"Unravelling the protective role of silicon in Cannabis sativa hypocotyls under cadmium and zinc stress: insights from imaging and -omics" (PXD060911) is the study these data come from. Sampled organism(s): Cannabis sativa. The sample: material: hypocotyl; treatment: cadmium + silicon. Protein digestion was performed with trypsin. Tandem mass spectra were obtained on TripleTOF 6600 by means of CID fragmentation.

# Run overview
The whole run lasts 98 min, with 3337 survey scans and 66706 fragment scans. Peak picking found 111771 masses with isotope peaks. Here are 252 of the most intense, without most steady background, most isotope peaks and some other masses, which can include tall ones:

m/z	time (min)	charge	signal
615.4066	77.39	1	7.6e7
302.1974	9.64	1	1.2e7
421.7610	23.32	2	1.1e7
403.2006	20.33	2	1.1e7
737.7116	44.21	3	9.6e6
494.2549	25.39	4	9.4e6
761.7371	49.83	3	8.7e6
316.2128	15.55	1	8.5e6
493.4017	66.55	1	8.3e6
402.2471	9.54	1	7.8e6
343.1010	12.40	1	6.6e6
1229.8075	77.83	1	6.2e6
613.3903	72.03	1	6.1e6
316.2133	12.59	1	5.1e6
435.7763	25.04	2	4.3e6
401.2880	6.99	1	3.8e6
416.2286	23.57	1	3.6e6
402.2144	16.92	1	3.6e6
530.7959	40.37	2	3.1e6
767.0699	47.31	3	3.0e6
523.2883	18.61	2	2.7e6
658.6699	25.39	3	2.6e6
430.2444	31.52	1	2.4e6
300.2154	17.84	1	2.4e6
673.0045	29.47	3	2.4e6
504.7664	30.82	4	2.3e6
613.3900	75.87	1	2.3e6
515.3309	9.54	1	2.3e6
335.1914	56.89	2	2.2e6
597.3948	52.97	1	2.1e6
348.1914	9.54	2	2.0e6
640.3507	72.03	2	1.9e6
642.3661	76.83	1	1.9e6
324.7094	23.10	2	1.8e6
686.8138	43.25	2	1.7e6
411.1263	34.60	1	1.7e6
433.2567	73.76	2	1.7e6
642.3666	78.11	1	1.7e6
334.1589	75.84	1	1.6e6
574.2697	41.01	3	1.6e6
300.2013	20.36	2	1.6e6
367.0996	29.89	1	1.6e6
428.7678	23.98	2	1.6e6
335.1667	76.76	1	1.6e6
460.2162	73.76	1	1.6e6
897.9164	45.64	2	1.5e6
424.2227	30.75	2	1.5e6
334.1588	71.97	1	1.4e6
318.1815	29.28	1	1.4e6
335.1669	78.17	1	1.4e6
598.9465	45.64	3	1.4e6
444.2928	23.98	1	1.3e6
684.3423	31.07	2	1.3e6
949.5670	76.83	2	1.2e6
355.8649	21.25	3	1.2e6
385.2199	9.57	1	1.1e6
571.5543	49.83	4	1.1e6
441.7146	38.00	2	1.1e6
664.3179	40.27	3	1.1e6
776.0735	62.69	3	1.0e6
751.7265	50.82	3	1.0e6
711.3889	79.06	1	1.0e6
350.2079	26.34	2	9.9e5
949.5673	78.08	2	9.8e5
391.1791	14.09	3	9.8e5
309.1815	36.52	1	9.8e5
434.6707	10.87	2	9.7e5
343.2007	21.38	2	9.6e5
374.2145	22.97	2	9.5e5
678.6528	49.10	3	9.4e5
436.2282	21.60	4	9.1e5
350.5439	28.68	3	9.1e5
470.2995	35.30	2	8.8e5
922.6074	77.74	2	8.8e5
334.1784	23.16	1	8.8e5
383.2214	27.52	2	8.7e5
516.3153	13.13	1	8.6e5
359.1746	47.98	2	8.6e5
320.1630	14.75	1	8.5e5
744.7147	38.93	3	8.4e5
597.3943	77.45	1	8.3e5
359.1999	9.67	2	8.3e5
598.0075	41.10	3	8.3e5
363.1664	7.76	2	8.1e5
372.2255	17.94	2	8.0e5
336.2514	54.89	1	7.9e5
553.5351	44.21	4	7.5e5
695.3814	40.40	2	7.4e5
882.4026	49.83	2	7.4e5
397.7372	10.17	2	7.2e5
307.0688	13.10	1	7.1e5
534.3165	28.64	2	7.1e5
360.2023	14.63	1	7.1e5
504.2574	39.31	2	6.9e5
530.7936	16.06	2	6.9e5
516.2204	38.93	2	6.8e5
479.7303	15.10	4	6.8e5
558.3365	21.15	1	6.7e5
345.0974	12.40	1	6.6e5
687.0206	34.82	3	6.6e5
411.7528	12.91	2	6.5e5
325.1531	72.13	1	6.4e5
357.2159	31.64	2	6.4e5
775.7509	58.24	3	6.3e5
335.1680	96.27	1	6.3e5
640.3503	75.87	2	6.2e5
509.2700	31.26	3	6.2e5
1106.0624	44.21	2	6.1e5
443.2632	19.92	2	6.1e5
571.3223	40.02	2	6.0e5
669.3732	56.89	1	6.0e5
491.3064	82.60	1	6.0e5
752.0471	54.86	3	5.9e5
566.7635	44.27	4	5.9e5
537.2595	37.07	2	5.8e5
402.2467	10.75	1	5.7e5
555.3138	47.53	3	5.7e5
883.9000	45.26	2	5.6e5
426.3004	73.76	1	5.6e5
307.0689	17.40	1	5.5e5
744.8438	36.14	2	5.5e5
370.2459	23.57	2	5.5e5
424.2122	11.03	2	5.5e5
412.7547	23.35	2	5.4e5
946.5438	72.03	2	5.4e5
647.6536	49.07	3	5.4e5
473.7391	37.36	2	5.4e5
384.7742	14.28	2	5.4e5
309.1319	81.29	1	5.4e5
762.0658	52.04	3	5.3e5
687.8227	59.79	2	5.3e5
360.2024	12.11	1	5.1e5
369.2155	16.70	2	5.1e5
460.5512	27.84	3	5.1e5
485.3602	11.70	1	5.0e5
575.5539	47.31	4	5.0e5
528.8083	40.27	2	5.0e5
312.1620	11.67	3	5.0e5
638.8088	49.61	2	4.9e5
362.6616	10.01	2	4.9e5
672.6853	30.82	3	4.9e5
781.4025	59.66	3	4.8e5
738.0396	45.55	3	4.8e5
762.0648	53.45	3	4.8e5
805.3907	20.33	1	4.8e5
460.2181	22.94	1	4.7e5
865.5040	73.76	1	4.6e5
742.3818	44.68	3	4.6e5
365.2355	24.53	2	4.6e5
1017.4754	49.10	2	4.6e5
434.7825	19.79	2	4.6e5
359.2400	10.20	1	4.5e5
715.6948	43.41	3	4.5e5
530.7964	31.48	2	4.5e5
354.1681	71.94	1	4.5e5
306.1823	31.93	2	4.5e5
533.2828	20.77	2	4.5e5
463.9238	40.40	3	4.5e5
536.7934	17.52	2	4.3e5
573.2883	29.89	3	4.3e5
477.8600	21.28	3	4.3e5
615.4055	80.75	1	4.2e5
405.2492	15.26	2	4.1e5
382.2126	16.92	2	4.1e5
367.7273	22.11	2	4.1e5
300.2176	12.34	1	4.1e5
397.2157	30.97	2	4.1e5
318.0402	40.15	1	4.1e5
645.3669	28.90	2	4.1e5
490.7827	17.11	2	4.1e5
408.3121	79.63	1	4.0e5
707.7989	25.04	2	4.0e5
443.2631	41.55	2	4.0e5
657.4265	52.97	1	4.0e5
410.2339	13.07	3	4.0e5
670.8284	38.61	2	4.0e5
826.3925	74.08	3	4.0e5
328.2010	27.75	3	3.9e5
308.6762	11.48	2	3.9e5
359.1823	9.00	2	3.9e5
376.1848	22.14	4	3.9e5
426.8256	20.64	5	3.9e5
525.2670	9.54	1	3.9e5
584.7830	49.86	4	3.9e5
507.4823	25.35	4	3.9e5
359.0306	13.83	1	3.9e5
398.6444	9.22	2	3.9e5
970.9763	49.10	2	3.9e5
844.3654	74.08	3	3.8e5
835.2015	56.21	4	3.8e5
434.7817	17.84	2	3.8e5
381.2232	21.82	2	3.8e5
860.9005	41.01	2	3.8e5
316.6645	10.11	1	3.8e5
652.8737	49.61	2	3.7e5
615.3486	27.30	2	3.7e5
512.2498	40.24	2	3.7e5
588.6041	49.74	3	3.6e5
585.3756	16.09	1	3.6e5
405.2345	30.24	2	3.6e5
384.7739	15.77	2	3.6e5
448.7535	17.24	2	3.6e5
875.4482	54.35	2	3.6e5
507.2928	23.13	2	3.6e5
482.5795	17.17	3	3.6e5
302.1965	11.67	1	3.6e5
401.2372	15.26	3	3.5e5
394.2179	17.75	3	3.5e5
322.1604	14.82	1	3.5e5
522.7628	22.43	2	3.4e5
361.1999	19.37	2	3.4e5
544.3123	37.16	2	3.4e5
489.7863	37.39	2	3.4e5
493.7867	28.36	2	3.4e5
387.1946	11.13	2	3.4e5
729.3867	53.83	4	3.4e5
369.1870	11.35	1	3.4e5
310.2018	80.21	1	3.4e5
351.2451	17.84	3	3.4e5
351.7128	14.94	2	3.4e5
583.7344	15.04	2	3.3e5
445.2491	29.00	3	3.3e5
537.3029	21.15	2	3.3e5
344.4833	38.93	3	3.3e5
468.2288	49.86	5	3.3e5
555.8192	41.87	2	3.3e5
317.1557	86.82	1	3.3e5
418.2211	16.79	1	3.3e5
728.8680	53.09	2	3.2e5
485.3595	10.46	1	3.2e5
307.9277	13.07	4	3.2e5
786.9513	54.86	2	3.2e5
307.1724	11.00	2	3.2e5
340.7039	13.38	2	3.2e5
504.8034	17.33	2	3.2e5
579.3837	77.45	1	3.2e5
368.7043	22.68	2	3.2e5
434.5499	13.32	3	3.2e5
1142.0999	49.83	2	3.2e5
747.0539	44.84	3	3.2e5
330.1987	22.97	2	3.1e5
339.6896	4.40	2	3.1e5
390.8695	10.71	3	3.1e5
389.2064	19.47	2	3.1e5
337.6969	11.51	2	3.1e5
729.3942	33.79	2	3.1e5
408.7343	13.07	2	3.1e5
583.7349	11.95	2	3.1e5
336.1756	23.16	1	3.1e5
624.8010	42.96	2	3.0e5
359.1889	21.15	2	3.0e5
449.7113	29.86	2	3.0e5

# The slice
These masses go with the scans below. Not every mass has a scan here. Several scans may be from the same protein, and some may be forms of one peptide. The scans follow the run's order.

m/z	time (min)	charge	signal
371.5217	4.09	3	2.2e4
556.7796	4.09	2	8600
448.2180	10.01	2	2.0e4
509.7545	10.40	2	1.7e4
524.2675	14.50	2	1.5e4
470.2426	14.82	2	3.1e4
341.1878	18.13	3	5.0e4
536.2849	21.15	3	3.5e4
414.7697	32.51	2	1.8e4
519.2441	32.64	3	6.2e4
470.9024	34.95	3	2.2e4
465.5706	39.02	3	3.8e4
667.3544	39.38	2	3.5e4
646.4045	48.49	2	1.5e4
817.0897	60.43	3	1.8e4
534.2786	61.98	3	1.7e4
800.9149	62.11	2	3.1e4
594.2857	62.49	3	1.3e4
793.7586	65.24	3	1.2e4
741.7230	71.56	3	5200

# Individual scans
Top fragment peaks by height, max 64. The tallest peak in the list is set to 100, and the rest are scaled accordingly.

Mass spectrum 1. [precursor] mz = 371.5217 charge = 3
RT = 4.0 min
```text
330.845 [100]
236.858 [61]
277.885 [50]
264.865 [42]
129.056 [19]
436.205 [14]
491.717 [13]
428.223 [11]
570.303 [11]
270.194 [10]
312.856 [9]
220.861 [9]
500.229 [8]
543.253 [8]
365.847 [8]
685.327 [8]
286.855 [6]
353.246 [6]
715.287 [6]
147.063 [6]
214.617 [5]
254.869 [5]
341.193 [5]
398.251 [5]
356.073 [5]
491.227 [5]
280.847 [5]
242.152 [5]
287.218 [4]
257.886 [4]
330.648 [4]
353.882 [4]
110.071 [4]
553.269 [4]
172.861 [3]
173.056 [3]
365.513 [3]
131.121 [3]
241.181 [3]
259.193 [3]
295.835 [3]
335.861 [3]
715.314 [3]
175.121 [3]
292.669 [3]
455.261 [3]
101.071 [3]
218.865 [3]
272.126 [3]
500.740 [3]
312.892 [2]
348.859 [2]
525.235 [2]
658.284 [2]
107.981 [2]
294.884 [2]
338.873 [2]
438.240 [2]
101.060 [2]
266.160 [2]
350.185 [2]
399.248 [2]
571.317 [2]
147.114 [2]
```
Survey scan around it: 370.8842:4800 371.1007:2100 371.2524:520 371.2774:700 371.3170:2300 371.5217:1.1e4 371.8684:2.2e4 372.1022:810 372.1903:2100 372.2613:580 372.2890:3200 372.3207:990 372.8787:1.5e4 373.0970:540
Proposed sequence: RIQGDDSGHK
Match probability: 99%
Assigned peaks: 101.07 [immonium Q], 110.07 [immonium H], 147.11 [y1], 214.62 [y4^2+], 266.16 [y2-H2O], 270.19 [b2], 272.13 [y5^2+], 341.19 [y3], 365.51 [precursor-H2O^3+], 365.85 [precursor-NH3^3+], 398.25 [b3], 428.22 [y4], 438.24 [b4-NH3], 525.24 [y5-H2O], 543.25 [y5], 553.27 [b5-NH3], 570.30 [b5], 658.28 [y6], 685.33 [b6], 715.29 [y7]

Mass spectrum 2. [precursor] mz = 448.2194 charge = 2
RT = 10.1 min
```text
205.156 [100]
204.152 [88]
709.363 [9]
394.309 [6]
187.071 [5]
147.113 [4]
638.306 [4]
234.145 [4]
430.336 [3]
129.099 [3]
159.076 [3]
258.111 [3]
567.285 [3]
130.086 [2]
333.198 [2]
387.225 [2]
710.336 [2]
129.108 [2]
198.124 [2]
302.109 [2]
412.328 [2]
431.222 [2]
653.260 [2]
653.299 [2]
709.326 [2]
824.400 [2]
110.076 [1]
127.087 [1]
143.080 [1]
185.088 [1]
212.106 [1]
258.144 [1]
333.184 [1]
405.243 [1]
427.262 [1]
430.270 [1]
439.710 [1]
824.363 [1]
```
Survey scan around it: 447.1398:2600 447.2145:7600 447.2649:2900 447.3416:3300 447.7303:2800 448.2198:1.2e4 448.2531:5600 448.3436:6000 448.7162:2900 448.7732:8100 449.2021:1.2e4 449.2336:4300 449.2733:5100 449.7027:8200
Proposed sequence: ADAAEYQK
Match probability: 90%
Assigned peaks: 130.09 [y1-NH3], 147.11 [y1], 159.08 [a2], 187.07 [b2], 258.11 [b3], 258.14 [y2-NH3], 567.29 [y4], 638.31 [y5], 709.36 [y6], 824.36 [y7]

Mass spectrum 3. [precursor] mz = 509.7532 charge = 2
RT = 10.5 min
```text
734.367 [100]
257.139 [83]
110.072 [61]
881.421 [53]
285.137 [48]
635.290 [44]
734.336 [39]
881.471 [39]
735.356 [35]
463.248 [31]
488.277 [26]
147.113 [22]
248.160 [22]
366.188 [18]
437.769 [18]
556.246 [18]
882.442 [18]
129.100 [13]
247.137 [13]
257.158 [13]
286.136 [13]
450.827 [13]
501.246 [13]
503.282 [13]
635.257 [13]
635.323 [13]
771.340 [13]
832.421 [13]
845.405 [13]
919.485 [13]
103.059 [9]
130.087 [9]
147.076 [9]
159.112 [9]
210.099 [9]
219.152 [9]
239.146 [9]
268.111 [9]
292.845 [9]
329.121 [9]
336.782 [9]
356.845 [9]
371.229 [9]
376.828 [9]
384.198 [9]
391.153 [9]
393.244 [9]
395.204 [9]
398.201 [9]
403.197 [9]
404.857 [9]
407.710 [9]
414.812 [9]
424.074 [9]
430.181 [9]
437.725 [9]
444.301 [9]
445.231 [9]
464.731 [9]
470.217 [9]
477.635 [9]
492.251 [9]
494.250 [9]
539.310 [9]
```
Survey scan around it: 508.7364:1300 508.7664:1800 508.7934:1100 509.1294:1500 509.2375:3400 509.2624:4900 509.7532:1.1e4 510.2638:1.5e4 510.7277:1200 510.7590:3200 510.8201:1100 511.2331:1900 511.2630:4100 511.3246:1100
Proposed sequence: HFVGDGGTTK
Match probability: 99%
Assigned peaks: 110.07 [immonium H], 129.10 [y1-H2O], 130.09 [y1-NH3], 147.11 [y1], 248.16 [y2], 257.14 [a2], 285.14 [b2], 366.19 [b3-H2O], 384.20 [b3], 463.25 [y5], 501.25 [precursor-NH3^2+], 556.25 [b5], 635.29 [y7], 734.37 [y8], 771.34 [b8], 881.42 [y9]

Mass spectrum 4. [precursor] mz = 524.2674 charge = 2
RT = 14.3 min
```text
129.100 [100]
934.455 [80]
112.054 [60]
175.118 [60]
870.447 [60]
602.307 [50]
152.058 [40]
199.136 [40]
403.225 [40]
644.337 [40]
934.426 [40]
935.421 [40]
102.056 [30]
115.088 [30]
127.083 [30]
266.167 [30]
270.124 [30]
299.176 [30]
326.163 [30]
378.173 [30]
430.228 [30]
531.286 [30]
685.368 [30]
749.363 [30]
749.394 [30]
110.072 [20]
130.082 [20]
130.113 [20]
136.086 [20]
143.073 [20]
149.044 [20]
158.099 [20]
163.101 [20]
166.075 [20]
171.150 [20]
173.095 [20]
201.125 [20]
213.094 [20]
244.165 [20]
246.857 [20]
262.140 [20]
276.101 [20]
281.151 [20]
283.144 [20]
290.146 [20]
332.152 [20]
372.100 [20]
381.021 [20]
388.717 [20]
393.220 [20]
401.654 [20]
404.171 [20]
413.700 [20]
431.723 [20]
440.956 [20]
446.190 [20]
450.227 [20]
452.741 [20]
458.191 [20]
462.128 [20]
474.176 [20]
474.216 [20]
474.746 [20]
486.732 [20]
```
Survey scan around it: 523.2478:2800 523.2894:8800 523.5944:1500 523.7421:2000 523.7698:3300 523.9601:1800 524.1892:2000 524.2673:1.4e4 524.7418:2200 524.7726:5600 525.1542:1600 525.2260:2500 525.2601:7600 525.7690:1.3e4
Proposed sequence: IGQM(ox)AQIDR
Match probability: 99%
Assigned peaks: 175.12 [y1], 290.15 [y2], 299.18 [b3], 403.23 [y3], 531.29 [y4], 749.36 [y6], 870.45 [y8-CH4SO], 934.46 [y8]

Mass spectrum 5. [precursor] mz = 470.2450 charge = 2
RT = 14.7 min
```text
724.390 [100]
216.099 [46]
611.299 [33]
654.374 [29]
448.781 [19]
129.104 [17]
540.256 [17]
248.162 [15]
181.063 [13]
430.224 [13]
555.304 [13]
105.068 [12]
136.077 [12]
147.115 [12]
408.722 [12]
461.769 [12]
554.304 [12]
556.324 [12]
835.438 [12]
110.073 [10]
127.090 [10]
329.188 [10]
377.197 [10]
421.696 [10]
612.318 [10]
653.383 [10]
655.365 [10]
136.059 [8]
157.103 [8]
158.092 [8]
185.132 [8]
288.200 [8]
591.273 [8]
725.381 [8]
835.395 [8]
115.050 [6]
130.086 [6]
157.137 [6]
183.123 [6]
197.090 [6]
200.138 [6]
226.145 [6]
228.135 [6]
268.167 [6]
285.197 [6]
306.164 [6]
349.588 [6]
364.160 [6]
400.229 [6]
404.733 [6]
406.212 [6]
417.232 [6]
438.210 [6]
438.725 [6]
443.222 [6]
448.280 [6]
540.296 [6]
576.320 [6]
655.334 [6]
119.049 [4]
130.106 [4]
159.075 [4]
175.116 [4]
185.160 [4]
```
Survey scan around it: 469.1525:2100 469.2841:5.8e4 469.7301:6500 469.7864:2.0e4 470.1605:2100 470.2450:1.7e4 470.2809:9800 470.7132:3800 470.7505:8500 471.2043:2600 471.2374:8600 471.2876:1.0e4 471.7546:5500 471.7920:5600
Proposed sequence: SQLAYETK
Match probability: 90%
Assigned peaks: 129.10 [y1-H2O], 130.09 [y1-NH3], 130.11 [y1-H2O isotope], 136.08 [immonium Y], 147.12 [y1], 216.10 [b2], 248.16 [y2], 329.19 [b3], 377.20 [y3], 540.26 [y4], 611.30 [y5], 724.39 [y6]

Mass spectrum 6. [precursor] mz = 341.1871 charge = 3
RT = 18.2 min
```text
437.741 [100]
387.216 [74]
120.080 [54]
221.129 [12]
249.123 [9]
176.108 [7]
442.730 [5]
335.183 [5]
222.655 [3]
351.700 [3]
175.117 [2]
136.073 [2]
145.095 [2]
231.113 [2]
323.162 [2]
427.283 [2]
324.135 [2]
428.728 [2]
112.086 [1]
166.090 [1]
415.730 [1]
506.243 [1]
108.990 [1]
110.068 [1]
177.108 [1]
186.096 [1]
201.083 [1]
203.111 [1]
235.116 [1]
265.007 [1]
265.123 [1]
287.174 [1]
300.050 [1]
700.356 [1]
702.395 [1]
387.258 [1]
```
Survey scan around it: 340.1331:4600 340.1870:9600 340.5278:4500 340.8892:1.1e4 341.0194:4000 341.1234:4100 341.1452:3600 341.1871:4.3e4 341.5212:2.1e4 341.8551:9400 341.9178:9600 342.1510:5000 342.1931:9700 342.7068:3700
Proposed sequence: FTAEELRR
Match probability: 99%
Assigned peaks: 112.09 [immonium R-NH3], 120.08 [immonium F], 175.12 [y1], 221.13 [a2], 222.66 [y3^2+], 231.11 [b2-H2O], 249.12 [b2], 287.17 [y4^2+], 335.18 [precursor-H2O^3+], 351.70 [y5^2+], 387.22 [y6^2+], 427.28 [y3-NH3], 428.73 [y7-H2O^2+], 437.74 [y7^2+], 702.40 [y5]

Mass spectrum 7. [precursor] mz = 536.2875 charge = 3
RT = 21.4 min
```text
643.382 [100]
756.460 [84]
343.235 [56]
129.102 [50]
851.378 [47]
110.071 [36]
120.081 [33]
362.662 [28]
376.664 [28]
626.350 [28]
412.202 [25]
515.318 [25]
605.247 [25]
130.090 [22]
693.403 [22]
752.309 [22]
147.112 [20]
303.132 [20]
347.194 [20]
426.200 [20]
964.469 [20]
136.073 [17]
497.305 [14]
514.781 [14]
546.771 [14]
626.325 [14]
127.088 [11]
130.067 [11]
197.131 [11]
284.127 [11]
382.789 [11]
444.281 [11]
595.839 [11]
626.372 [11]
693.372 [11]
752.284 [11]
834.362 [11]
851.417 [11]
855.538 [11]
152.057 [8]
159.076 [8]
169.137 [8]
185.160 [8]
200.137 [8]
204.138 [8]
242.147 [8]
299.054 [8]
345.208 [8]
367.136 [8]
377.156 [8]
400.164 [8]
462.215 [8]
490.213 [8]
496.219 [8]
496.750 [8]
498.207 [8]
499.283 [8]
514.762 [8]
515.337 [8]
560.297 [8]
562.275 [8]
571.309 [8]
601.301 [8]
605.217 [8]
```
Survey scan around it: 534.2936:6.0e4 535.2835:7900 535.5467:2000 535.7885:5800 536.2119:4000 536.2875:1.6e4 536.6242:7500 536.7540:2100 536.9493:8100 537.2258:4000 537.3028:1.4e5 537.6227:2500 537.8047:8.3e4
Proposed sequence: THNHDFVIQATPVK
Match probability: 99%
Assigned peaks: 110.07 [immonium H], 120.08 [immonium F], 129.10 [y1-H2O], 147.11 [y1], 197.13 [internal-PV], 343.24 [y3], 367.14 [internal-NHD], 376.66 [b6^2+], 400.16 [internal-HDF], 426.20 [b7^2+], 444.28 [y4], 490.21 [b4], 497.31 [y5-H2O], 515.32 [y5], 546.77 [b9^2+], 605.25 [b5], 626.35 [y6-NH3], 643.38 [y6], 752.31 [b6], 756.46 [y7], 834.36 [b7-NH3], 851.38 [b7], 855.54 [y8], 964.47 [b8]

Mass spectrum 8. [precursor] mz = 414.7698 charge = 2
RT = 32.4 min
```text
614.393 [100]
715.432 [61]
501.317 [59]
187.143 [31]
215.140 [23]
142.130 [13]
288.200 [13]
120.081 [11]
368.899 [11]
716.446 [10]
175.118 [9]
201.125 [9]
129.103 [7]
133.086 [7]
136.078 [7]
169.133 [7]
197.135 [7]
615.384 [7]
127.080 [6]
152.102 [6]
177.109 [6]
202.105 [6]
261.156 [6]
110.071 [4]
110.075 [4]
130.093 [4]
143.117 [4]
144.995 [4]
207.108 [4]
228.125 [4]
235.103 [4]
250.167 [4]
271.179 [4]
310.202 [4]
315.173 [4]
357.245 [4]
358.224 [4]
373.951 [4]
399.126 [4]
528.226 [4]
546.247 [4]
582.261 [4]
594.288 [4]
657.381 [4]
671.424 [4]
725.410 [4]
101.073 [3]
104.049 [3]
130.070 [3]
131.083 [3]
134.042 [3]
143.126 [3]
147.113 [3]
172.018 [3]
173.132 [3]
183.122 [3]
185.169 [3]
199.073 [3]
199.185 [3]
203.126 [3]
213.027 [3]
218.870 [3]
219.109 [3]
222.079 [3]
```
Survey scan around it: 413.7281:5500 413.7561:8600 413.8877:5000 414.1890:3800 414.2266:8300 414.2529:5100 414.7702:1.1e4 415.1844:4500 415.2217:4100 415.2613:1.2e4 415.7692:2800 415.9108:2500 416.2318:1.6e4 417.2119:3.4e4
Proposed sequence: LTLNVIR
Match probability: 60%
Assigned peaks: 175.12 [y1], 187.14 [a2], 215.14 [b2], 271.18 [y2-NH3], 288.20 [y2], 358.22 [y6^2+], 501.32 [y4], 614.39 [y5], 715.43 [y6]

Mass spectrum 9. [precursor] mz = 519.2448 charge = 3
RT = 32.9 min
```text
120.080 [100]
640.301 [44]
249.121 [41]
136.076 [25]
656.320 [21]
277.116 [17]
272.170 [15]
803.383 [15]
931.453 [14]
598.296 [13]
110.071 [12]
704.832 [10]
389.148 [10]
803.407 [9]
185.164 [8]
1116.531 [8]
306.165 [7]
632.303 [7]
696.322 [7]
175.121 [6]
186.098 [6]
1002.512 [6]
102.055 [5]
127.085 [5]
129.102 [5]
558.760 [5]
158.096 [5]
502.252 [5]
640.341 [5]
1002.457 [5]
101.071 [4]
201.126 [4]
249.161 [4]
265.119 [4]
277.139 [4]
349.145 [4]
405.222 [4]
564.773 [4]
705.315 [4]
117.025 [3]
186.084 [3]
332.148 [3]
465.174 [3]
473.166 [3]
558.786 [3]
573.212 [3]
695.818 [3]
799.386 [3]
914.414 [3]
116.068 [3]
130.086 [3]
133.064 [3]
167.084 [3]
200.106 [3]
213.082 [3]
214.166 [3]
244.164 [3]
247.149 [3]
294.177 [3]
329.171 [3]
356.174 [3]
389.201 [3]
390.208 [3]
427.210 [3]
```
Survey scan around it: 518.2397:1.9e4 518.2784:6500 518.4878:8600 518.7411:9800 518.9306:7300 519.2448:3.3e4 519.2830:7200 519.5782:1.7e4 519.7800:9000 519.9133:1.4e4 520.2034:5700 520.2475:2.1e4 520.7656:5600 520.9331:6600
Proposed sequence: FEYNAQFHNVMR
Match probability: 99%
Assigned peaks: 101.07 [immonium Q], 102.06 [immonium E], 110.07 [immonium H], 120.08 [immonium F], 136.08 [immonium Y], 175.12 [y1], 249.12 [a2], 277.12 [b2], 306.17 [y2], 405.22 [y3], 502.25 [y4-NH3], 640.30 [y10^2+], 656.32 [y5], 695.82 [y11-H2O^2+], 696.32 [y11-NH3^2+], 704.83 [y11^2+], 803.41 [y6], 914.41 [y7-NH3], 931.45 [y7], 1002.51 [y8], 1116.53 [y9]

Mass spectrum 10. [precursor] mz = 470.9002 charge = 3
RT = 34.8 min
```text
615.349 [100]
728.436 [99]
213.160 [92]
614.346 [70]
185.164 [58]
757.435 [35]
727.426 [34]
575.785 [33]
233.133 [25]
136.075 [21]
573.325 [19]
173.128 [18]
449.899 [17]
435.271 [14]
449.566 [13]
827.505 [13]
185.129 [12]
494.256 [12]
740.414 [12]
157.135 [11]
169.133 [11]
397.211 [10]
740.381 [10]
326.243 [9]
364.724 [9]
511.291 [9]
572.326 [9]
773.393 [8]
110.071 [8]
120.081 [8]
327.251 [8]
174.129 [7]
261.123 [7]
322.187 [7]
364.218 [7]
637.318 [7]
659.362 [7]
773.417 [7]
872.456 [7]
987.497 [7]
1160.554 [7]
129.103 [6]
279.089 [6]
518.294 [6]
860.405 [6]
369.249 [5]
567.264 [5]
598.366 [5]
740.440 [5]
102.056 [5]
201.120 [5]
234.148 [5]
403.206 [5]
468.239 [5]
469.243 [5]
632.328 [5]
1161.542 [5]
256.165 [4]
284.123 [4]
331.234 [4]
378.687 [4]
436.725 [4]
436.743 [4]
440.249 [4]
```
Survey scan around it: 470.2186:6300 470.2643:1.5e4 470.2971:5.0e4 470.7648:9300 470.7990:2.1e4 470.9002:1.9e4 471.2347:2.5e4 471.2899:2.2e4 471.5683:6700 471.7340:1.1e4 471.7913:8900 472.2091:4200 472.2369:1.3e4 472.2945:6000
Proposed sequence: M(ox)IYDVNSHLFR
Match probability: 99%
Assigned peaks: 110.07 [immonium H], 120.08 [immonium F], 136.08 [immonium Y], 233.13 [a2], 261.12 [b2], 322.19 [y2], 378.69 [y6-NH3^2+], 435.27 [y3], 436.74 [y7^2+], 449.57 [precursor-CH4SO^3+], 449.90 [precursor-CH4SO^3+ isotope], 494.26 [y8^2+], 567.26 [y9-NH3^2+], 572.33 [y4], 575.79 [y9^2+], 632.33 [y10^2+], 659.36 [y5], 773.42 [y6], 987.50 [y8]

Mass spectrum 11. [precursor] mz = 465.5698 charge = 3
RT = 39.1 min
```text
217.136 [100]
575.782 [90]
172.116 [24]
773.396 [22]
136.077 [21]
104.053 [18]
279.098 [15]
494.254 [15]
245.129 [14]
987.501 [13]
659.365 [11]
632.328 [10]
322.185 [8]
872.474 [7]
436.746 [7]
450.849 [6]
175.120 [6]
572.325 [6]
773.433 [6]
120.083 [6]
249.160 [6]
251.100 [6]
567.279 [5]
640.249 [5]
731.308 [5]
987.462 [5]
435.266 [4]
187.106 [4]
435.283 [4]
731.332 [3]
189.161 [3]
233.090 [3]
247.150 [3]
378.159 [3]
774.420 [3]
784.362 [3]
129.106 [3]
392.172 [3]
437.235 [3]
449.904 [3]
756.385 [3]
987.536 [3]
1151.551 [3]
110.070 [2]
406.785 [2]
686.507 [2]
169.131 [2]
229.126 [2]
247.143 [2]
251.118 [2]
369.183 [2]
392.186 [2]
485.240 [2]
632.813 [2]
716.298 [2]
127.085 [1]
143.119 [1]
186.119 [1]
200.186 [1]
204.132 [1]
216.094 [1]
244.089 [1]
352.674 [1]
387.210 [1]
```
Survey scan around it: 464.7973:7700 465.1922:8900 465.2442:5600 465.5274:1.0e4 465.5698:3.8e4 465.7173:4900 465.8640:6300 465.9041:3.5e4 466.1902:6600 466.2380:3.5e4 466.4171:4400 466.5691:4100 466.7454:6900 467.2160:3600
Relative to scan 10, the neutral mass is about 15.99 Da lighter. The peaks in common include scan 10's y3, y4, y5, y7^2+, y8, y8^2+, y9^2+ and y10^2+. Moved by the same mass: that scan's b2 to 245.13.
Proposed sequence: MIYDVNSHLFR
Match probability: 99%
Assigned peaks: 104.05 [immonium M], 110.07 [immonium H], 120.08 [immonium F], 136.08 [immonium Y], 175.12 [y1], 217.14 [a2], 245.13 [b2], 251.10 [internal-YD-CO], 279.10 [internal-YD], 322.19 [y2], 387.21 [y6^2+], 435.27 [y3], 436.75 [y7^2+], 485.24 [y8-H2O^2+], 494.25 [y8^2+], 567.28 [y9-NH3^2+], 572.33 [y4], 575.78 [y9^2+], 632.33 [y10^2+], 659.37 [y5], 756.39 [y6-NH3], 773.40 [y6], 872.47 [y7], 987.50 [y8]

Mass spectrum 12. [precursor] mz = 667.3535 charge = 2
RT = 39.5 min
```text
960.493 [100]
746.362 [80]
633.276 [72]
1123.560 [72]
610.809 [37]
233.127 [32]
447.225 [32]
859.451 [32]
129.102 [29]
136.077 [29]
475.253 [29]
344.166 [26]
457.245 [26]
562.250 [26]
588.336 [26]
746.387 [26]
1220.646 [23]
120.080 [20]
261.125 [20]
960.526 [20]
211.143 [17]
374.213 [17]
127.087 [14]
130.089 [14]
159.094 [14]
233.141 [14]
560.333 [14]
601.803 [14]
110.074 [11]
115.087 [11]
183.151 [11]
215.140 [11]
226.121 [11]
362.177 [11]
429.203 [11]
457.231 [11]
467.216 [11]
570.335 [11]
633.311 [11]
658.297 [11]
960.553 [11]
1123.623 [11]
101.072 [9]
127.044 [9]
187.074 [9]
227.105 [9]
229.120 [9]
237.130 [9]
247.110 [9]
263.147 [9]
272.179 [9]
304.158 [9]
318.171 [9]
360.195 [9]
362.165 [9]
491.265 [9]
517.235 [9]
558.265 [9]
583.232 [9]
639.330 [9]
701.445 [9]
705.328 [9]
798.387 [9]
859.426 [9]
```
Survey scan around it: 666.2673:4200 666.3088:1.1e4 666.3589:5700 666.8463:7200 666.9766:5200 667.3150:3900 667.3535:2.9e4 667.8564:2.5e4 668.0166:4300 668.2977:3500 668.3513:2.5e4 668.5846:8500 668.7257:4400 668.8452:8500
Proposed sequence: LPYTLLADEGNK
Match probability: 99%
Assigned peaks: 129.10 [y1-H2O], 130.09 [y1-NH3], 136.08 [immonium Y], 183.15 [a2], 211.14 [b2], 215.14 [internal-TL], 318.17 [y3], 374.21 [b3], 429.20 [y4-H2O], 447.23 [y4], 457.25 [b4-H2O], 475.25 [b4], 562.25 [y5], 570.34 [b5-H2O], 588.34 [b5], 601.80 [y11-H2O^2+], 610.81 [y11^2+], 633.28 [y6], 746.36 [y7], 859.45 [y8], 960.49 [y9], 1123.56 [y10]

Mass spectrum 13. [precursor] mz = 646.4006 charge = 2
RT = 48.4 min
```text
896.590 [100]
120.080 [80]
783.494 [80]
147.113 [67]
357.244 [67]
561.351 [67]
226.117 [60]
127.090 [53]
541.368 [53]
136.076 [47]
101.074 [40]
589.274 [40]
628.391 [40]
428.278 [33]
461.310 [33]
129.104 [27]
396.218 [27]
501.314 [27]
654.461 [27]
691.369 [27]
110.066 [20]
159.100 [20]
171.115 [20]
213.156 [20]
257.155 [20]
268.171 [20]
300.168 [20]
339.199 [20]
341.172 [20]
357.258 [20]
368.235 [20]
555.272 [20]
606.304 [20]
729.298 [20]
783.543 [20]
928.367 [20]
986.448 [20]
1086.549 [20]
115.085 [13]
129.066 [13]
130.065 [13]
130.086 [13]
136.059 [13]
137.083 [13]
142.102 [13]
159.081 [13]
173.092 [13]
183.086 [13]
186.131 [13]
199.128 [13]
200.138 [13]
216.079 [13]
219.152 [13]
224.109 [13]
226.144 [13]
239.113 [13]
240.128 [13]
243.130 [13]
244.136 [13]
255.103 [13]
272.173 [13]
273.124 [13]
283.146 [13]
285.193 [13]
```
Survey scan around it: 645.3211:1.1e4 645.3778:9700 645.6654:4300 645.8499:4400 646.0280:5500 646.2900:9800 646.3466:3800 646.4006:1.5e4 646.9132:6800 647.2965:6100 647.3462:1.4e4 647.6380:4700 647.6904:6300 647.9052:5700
Proposed sequence: LGPQLEIIAPIK
Match probability: 99%
Assigned peaks: 129.10 [y1-H2O], 130.09 [y1-NH3], 147.11 [y1], 171.12 [b2], 357.24 [y3], 396.22 [b4], 541.37 [y5], 561.35 [y10^2+], 654.46 [y6], 783.49 [y7], 896.59 [y8]

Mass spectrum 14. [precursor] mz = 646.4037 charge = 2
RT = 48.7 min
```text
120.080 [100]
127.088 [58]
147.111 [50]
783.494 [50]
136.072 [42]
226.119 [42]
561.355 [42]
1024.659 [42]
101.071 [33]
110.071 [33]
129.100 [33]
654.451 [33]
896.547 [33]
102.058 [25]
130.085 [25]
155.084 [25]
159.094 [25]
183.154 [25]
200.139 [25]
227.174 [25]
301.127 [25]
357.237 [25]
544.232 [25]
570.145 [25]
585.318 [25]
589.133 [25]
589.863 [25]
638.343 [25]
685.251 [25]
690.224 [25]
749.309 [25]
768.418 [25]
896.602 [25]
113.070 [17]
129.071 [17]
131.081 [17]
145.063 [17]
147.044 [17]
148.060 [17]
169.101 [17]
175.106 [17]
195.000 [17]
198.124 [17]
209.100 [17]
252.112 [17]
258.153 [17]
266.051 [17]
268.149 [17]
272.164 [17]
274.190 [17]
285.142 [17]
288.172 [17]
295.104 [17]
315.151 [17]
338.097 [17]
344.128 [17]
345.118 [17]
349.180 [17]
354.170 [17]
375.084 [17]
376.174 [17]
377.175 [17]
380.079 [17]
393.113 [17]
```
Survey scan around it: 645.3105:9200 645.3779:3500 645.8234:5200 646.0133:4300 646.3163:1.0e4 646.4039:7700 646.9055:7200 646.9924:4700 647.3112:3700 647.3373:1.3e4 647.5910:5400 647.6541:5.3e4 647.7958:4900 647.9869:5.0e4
The same precursor as scan 13 and at about the same time. Shared peaks include that scan's y1, y6, y7 and y10^2+.
Proposed sequence: LGPQLEIIAPIK
Match probability: 99%
Assigned peaks: 101.07 [immonium Q], 129.10 [y1-H2O], 130.09 [y1-NH3], 147.11 [y1], 561.36 [y10^2+], 589.86 [y11^2+], 638.34 [b6], 654.45 [y6], 783.49 [y7], 1024.66 [y9]

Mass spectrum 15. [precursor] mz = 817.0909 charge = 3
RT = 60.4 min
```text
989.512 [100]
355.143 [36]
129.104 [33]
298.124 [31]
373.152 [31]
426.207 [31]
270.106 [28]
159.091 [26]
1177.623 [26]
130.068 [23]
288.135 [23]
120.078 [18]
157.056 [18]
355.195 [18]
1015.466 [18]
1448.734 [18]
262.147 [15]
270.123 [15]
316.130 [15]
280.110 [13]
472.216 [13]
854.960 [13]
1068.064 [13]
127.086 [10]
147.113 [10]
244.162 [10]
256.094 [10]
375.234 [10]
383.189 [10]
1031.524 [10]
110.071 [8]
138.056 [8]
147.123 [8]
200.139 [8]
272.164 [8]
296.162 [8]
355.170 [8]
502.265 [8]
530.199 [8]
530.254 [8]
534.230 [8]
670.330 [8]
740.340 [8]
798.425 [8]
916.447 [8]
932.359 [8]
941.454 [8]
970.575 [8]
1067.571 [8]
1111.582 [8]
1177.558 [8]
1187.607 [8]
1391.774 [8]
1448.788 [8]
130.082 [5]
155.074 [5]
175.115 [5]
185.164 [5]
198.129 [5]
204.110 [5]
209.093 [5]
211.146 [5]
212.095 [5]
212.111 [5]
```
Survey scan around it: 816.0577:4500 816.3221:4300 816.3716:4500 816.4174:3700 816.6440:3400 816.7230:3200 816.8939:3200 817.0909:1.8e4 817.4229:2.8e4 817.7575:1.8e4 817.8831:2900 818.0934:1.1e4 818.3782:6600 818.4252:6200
Proposed sequence: EWGVPGDLFGTLPGRETYVLDK
Match probability: 90%
Assigned peaks: 120.08 [immonium F], 129.10 [y1-H2O], 147.11 [y1], 159.09 [immonium W], 211.15 [internal-LP], 270.11 [internal-PGD], 288.14 [a2], 298.12 [b2-H2O], 316.13 [b2], 355.14 [b3-H2O], 373.15 [b3], 472.22 [b4], 798.43 [y14^2+], 854.96 [y15^2+], 989.51 [y18^2+], 1067.57 [y20^2+], 1068.06 [y20^2+ isotope], 1177.62 [y10], 1391.77 [y12], 1448.79 [y13]

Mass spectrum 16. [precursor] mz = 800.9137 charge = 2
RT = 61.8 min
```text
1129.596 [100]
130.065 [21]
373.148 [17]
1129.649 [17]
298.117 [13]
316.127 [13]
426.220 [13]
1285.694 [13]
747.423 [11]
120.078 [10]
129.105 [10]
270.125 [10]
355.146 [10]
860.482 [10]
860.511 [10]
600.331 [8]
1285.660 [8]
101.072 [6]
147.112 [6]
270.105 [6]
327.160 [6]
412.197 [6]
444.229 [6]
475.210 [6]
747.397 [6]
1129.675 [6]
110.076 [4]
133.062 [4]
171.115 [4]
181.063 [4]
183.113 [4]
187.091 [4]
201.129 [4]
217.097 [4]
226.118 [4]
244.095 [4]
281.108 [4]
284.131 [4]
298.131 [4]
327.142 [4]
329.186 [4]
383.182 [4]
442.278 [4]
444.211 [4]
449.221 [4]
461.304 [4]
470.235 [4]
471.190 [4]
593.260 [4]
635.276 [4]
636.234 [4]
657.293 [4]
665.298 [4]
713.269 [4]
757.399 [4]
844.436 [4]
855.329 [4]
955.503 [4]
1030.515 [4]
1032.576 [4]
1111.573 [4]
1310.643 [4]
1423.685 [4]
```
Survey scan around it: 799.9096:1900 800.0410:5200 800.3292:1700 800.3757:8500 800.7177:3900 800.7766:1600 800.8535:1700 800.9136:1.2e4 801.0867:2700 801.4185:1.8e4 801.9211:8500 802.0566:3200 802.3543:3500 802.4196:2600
Proposed sequence: EWGVPGDLFGTLPGR
Match probability: 90%
Assigned peaks: 120.08 [immonium F], 298.12 [b2-H2O], 316.13 [b2], 355.15 [b3-H2O], 373.15 [b3], 442.28 [y4], 747.42 [y7], 860.51 [y8], 1111.57 [y11-H2O], 1129.60 [y11], 1285.69 [y13]

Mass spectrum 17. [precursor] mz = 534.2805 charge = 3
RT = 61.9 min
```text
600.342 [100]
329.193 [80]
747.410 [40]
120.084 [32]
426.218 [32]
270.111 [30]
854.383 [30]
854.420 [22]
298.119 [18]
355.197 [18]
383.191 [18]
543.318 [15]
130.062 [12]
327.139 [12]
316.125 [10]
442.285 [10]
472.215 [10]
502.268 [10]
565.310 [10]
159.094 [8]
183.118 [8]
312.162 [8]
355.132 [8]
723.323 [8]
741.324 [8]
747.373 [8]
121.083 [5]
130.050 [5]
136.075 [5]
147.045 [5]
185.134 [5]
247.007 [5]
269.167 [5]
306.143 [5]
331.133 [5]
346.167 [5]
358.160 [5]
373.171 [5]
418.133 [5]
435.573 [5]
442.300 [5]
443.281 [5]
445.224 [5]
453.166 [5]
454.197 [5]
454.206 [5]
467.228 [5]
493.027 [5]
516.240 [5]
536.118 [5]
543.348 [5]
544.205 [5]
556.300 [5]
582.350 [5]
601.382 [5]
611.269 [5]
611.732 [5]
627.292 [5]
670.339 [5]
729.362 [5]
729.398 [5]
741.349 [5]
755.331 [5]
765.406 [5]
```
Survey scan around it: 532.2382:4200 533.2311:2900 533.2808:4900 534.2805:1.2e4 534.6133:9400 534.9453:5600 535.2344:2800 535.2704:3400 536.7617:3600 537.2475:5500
The same neutral mass as scan 16, in a different charge state and at about the same time. Recurring here: scan 16's b2, y4 and y7.
Proposed sequence: EWGVPGDLFGTLPGR
Match probability: 99%
Assigned peaks: 159.09 [immonium W], 298.12 [b2-H2O], 306.14 [internal-FGT], 312.16 [y3-NH3], 316.13 [b2], 329.19 [y3], 383.19 [internal-PGDL], 442.29 [y4], 454.21 [b4-H2O], 472.22 [b4], 543.32 [y5], 556.30 [y11-H2O^2+], 565.31 [y11^2+], 600.34 [y6], 723.32 [b7-H2O], 729.40 [y7-H2O], 741.32 [b7], 747.41 [y7], 854.42 [b8]

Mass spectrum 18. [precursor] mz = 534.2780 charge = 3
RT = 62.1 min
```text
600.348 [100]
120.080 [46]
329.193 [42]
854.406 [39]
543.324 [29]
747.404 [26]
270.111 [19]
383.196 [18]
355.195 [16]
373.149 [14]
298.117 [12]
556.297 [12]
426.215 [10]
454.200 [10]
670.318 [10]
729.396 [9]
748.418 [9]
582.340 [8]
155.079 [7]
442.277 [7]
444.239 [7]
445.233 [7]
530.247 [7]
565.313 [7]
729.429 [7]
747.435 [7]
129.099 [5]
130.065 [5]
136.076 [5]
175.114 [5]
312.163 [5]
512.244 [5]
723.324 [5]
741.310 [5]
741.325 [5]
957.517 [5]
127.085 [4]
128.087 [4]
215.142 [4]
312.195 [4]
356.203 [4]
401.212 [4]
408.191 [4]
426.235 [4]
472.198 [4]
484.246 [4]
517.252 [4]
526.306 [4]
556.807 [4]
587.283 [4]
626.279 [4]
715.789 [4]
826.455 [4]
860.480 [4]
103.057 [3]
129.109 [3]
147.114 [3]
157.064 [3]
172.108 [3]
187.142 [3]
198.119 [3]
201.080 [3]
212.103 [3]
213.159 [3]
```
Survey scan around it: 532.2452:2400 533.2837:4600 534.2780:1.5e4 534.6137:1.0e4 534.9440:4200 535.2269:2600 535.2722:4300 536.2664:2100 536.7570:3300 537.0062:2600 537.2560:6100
Same precursor as scan 17 and at about the same time. Shared peaks include that scan's b7, b8, y3, y4, y5, y6, y7 and y11^2+.
Proposed sequence: EWGVPGDLFGTLPGR
Match probability: 99%
Assigned peaks: 120.08 [immonium F], 270.11 [internal-PGD], 298.12 [b2-H2O], 312.16 [y3-NH3], 312.20 [internal-TLP], 329.19 [y3], 373.15 [b3], 442.28 [y4], 454.20 [b4-H2O], 526.31 [y5-NH3], 543.32 [y5], 556.30 [y11-H2O^2+], 565.31 [y11^2+], 582.34 [y6-H2O], 587.28 [internal-PGDLFG], 600.35 [y6], 729.40 [y7-H2O], 741.33 [b7], 747.40 [y7], 854.41 [b8], 957.52 [y9-H2O]

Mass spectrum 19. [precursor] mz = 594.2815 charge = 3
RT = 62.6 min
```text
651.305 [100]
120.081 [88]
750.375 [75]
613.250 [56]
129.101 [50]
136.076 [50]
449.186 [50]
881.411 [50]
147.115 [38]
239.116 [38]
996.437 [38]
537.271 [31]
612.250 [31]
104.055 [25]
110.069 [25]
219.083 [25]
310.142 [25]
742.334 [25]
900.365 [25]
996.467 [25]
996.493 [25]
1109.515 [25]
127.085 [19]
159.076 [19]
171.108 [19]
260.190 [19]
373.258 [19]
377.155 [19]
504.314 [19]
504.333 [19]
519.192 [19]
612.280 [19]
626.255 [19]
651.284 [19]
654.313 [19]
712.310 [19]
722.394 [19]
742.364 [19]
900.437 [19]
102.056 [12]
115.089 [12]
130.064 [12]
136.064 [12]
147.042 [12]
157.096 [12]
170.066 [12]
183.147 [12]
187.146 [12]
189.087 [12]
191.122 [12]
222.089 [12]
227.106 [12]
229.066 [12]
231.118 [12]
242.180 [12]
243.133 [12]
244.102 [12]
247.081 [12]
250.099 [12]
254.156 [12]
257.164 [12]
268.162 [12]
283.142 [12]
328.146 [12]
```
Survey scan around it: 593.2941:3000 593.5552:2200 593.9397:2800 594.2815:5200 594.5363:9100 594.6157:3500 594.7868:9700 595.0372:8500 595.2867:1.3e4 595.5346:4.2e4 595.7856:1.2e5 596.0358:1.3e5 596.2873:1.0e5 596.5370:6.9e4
Proposed sequence: ASPETWIDMVNDFQK
Match probability: 99%
Assigned peaks: 102.06 [immonium E], 104.06 [immonium M], 120.08 [immonium F], 129.10 [y1-H2O], 147.12 [y1], 159.08 [b2], 328.15 [internal-PET], 537.27 [y4], 651.31 [y5], 742.33 [internal-PETWID], 750.38 [y6], 881.41 [y7], 996.44 [y8], 1109.52 [y9]

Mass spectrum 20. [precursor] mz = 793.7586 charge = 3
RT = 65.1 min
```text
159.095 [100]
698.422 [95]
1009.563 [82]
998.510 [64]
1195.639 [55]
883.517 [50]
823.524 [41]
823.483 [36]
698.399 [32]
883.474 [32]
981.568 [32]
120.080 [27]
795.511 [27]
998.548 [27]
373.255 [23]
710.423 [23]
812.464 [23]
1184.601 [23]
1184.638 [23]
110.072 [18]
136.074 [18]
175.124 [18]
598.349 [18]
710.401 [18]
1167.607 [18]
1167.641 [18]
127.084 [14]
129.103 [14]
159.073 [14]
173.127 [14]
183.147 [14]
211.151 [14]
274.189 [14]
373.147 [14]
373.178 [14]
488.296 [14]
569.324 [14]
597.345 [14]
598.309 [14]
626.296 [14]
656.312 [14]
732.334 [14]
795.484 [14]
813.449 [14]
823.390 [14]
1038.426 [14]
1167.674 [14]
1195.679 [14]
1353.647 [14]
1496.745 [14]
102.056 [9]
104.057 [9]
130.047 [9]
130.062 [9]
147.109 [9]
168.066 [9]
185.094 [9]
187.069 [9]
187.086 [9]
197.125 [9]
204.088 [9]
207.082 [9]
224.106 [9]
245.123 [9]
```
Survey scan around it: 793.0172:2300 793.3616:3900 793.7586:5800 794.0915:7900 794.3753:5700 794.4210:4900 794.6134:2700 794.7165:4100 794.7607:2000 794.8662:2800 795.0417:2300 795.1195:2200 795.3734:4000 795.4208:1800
Proposed sequence: RETPILLGEWWDANPIDVVR
Match probability: 99%
Assigned peaks: 102.06 [immonium E], 274.19 [y2], 373.15 [internal-GEW], 373.26 [y3], 597.35 [b5], 698.42 [y6], 710.42 [b6], 812.46 [y7], 883.52 [y8], 981.57 [a9], 998.51 [y9], 1009.56 [b9], 1184.60 [y10], 1195.64 [b10], 1353.65 [y11-NH3], 1496.75 [b12]

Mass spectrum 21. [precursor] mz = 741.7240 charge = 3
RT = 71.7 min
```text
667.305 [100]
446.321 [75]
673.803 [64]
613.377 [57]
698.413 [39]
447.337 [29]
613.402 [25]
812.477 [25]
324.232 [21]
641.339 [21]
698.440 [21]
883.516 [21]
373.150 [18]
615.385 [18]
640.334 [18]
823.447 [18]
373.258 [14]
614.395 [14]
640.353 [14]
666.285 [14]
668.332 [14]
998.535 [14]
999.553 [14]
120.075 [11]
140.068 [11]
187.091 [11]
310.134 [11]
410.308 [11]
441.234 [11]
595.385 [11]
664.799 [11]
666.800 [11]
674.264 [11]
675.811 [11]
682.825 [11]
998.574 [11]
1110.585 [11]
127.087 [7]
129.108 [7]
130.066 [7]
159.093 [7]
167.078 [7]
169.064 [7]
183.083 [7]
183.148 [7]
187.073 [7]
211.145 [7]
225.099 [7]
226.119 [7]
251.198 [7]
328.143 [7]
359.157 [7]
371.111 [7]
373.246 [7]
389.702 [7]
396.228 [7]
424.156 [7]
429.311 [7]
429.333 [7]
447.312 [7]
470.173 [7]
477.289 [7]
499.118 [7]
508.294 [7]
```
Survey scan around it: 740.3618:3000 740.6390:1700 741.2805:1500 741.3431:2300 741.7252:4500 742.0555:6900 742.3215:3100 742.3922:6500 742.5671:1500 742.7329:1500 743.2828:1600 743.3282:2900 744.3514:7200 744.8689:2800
Relative to scan 20, this peptide measures about 156.10 Da lighter. Recurring here: scan 20's y3, y6, y7 and y8. Moved by the same mass: scan 20's b5 to 441.23 (b4 here).
Proposed sequence: ETPILLGEWWDANPIDVVR
Match probability: 90%
Assigned peaks: 159.09 [immonium W], 310.13 [b3-H2O], 373.26 [y3], 441.23 [b4], 698.41 [y6], 812.48 [y7], 883.52 [y8], 998.54 [y9]

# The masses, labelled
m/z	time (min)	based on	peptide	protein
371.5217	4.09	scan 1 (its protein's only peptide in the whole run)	RIQGDDSGHK	Complex III subunit VI (A0A7J6GMZ2) (rests on one peptide)
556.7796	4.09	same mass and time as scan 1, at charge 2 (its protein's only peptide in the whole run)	RIQGDDSGHK	Complex III subunit VI (A0A7J6GMZ2) (rests on one peptide)
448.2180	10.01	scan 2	ADAAEYQK	non-specific serine/threonine protein kinase (A0A803NKR5)
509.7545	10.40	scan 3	HFVGDGGTTK	a variant or close relative of Uncharacterized protein (A0A7J6FGX0)
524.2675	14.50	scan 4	IGQM(ox)AQIDR	a variant or close relative of Uncharacterized protein (A0A7J6FGX0)
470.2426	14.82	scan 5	SQLAYETK	60S ribosomal protein L13a (A0A7J6FVJ8)
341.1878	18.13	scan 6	FTAEELRR	Tr-type G domain-containing protein (A0A7J6DJV1)
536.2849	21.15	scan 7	THNHDFVIQATPVK	Laccase (A0A803NU65)
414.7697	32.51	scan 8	LTLNVIR (uncertain)	DUF7705 domain-containing protein (A0A7J6FQP0), if the peptide is right
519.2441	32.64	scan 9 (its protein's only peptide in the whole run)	FEYNAQFHNVMR	Phytocyanin domain-containing protein (A0A803Q2B7) (rests on one peptide)
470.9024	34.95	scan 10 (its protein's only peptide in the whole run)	M(ox)IYDVNSHLFR	Wound-induced basic protein (A0A7J6FA20) (rests on one peptide)
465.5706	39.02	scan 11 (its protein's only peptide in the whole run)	MIYDVNSHLFR	Wound-induced basic protein (A0A7J6FA20) (rests on one peptide)
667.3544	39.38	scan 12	LPYTLLADEGNK	Peroxiredoxin Q, chloroplastic (A0A7J6EIF3)
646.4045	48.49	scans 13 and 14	LGPQLEIIAPIK	60S ribosomal protein L13a (A0A7J6FVJ8)
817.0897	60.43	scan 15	EWGVPGDLFGTLPGRETYVLDK	Peroxiredoxin Q, chloroplastic (A0A7J6EIF3)
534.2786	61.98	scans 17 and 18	EWGVPGDLFGTLPGR	Peroxiredoxin Q, chloroplastic (A0A7J6EIF3)
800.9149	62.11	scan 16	EWGVPGDLFGTLPGR	Peroxiredoxin Q, chloroplastic (A0A7J6EIF3)
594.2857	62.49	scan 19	ASPETWIDMVNDFQK	Uncharacterized protein (A0A7J6FGX0)
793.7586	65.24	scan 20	RETPILLGEWWDANPIDVVR	Laccase (A0A803NU65)
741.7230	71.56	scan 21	ETPILLGEWWDANPIDVVR	Laccase (A0A803NU65)

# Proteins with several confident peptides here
- Scans 3, 4 and 19: 3 peptides of Uncharacterized protein (G4B88_016104, A0A7J6FGX0) or of its close relatives.
- Scans 5, 13 and 14: 2 peptides of 60S ribosomal protein L13a (F8388_026583, A0A7J6FVJ8). These scans cover residues 180-187 and 205-216 of its 217 residues.
- Scans 7, 20 and 21: 3 peptides of Laccase (LOC115706969, A0A803NU65). These scans cover residues 33-46 and 165-184 of its 576 residues.
- Scans 12, 15, 16, 17 and 18: 3 peptides of Peroxiredoxin Q, chloroplastic (F8388_002397, A0A7J6EIF3). These scans cover residues 1128-1139 and 1143-1164 of its 1192 residues.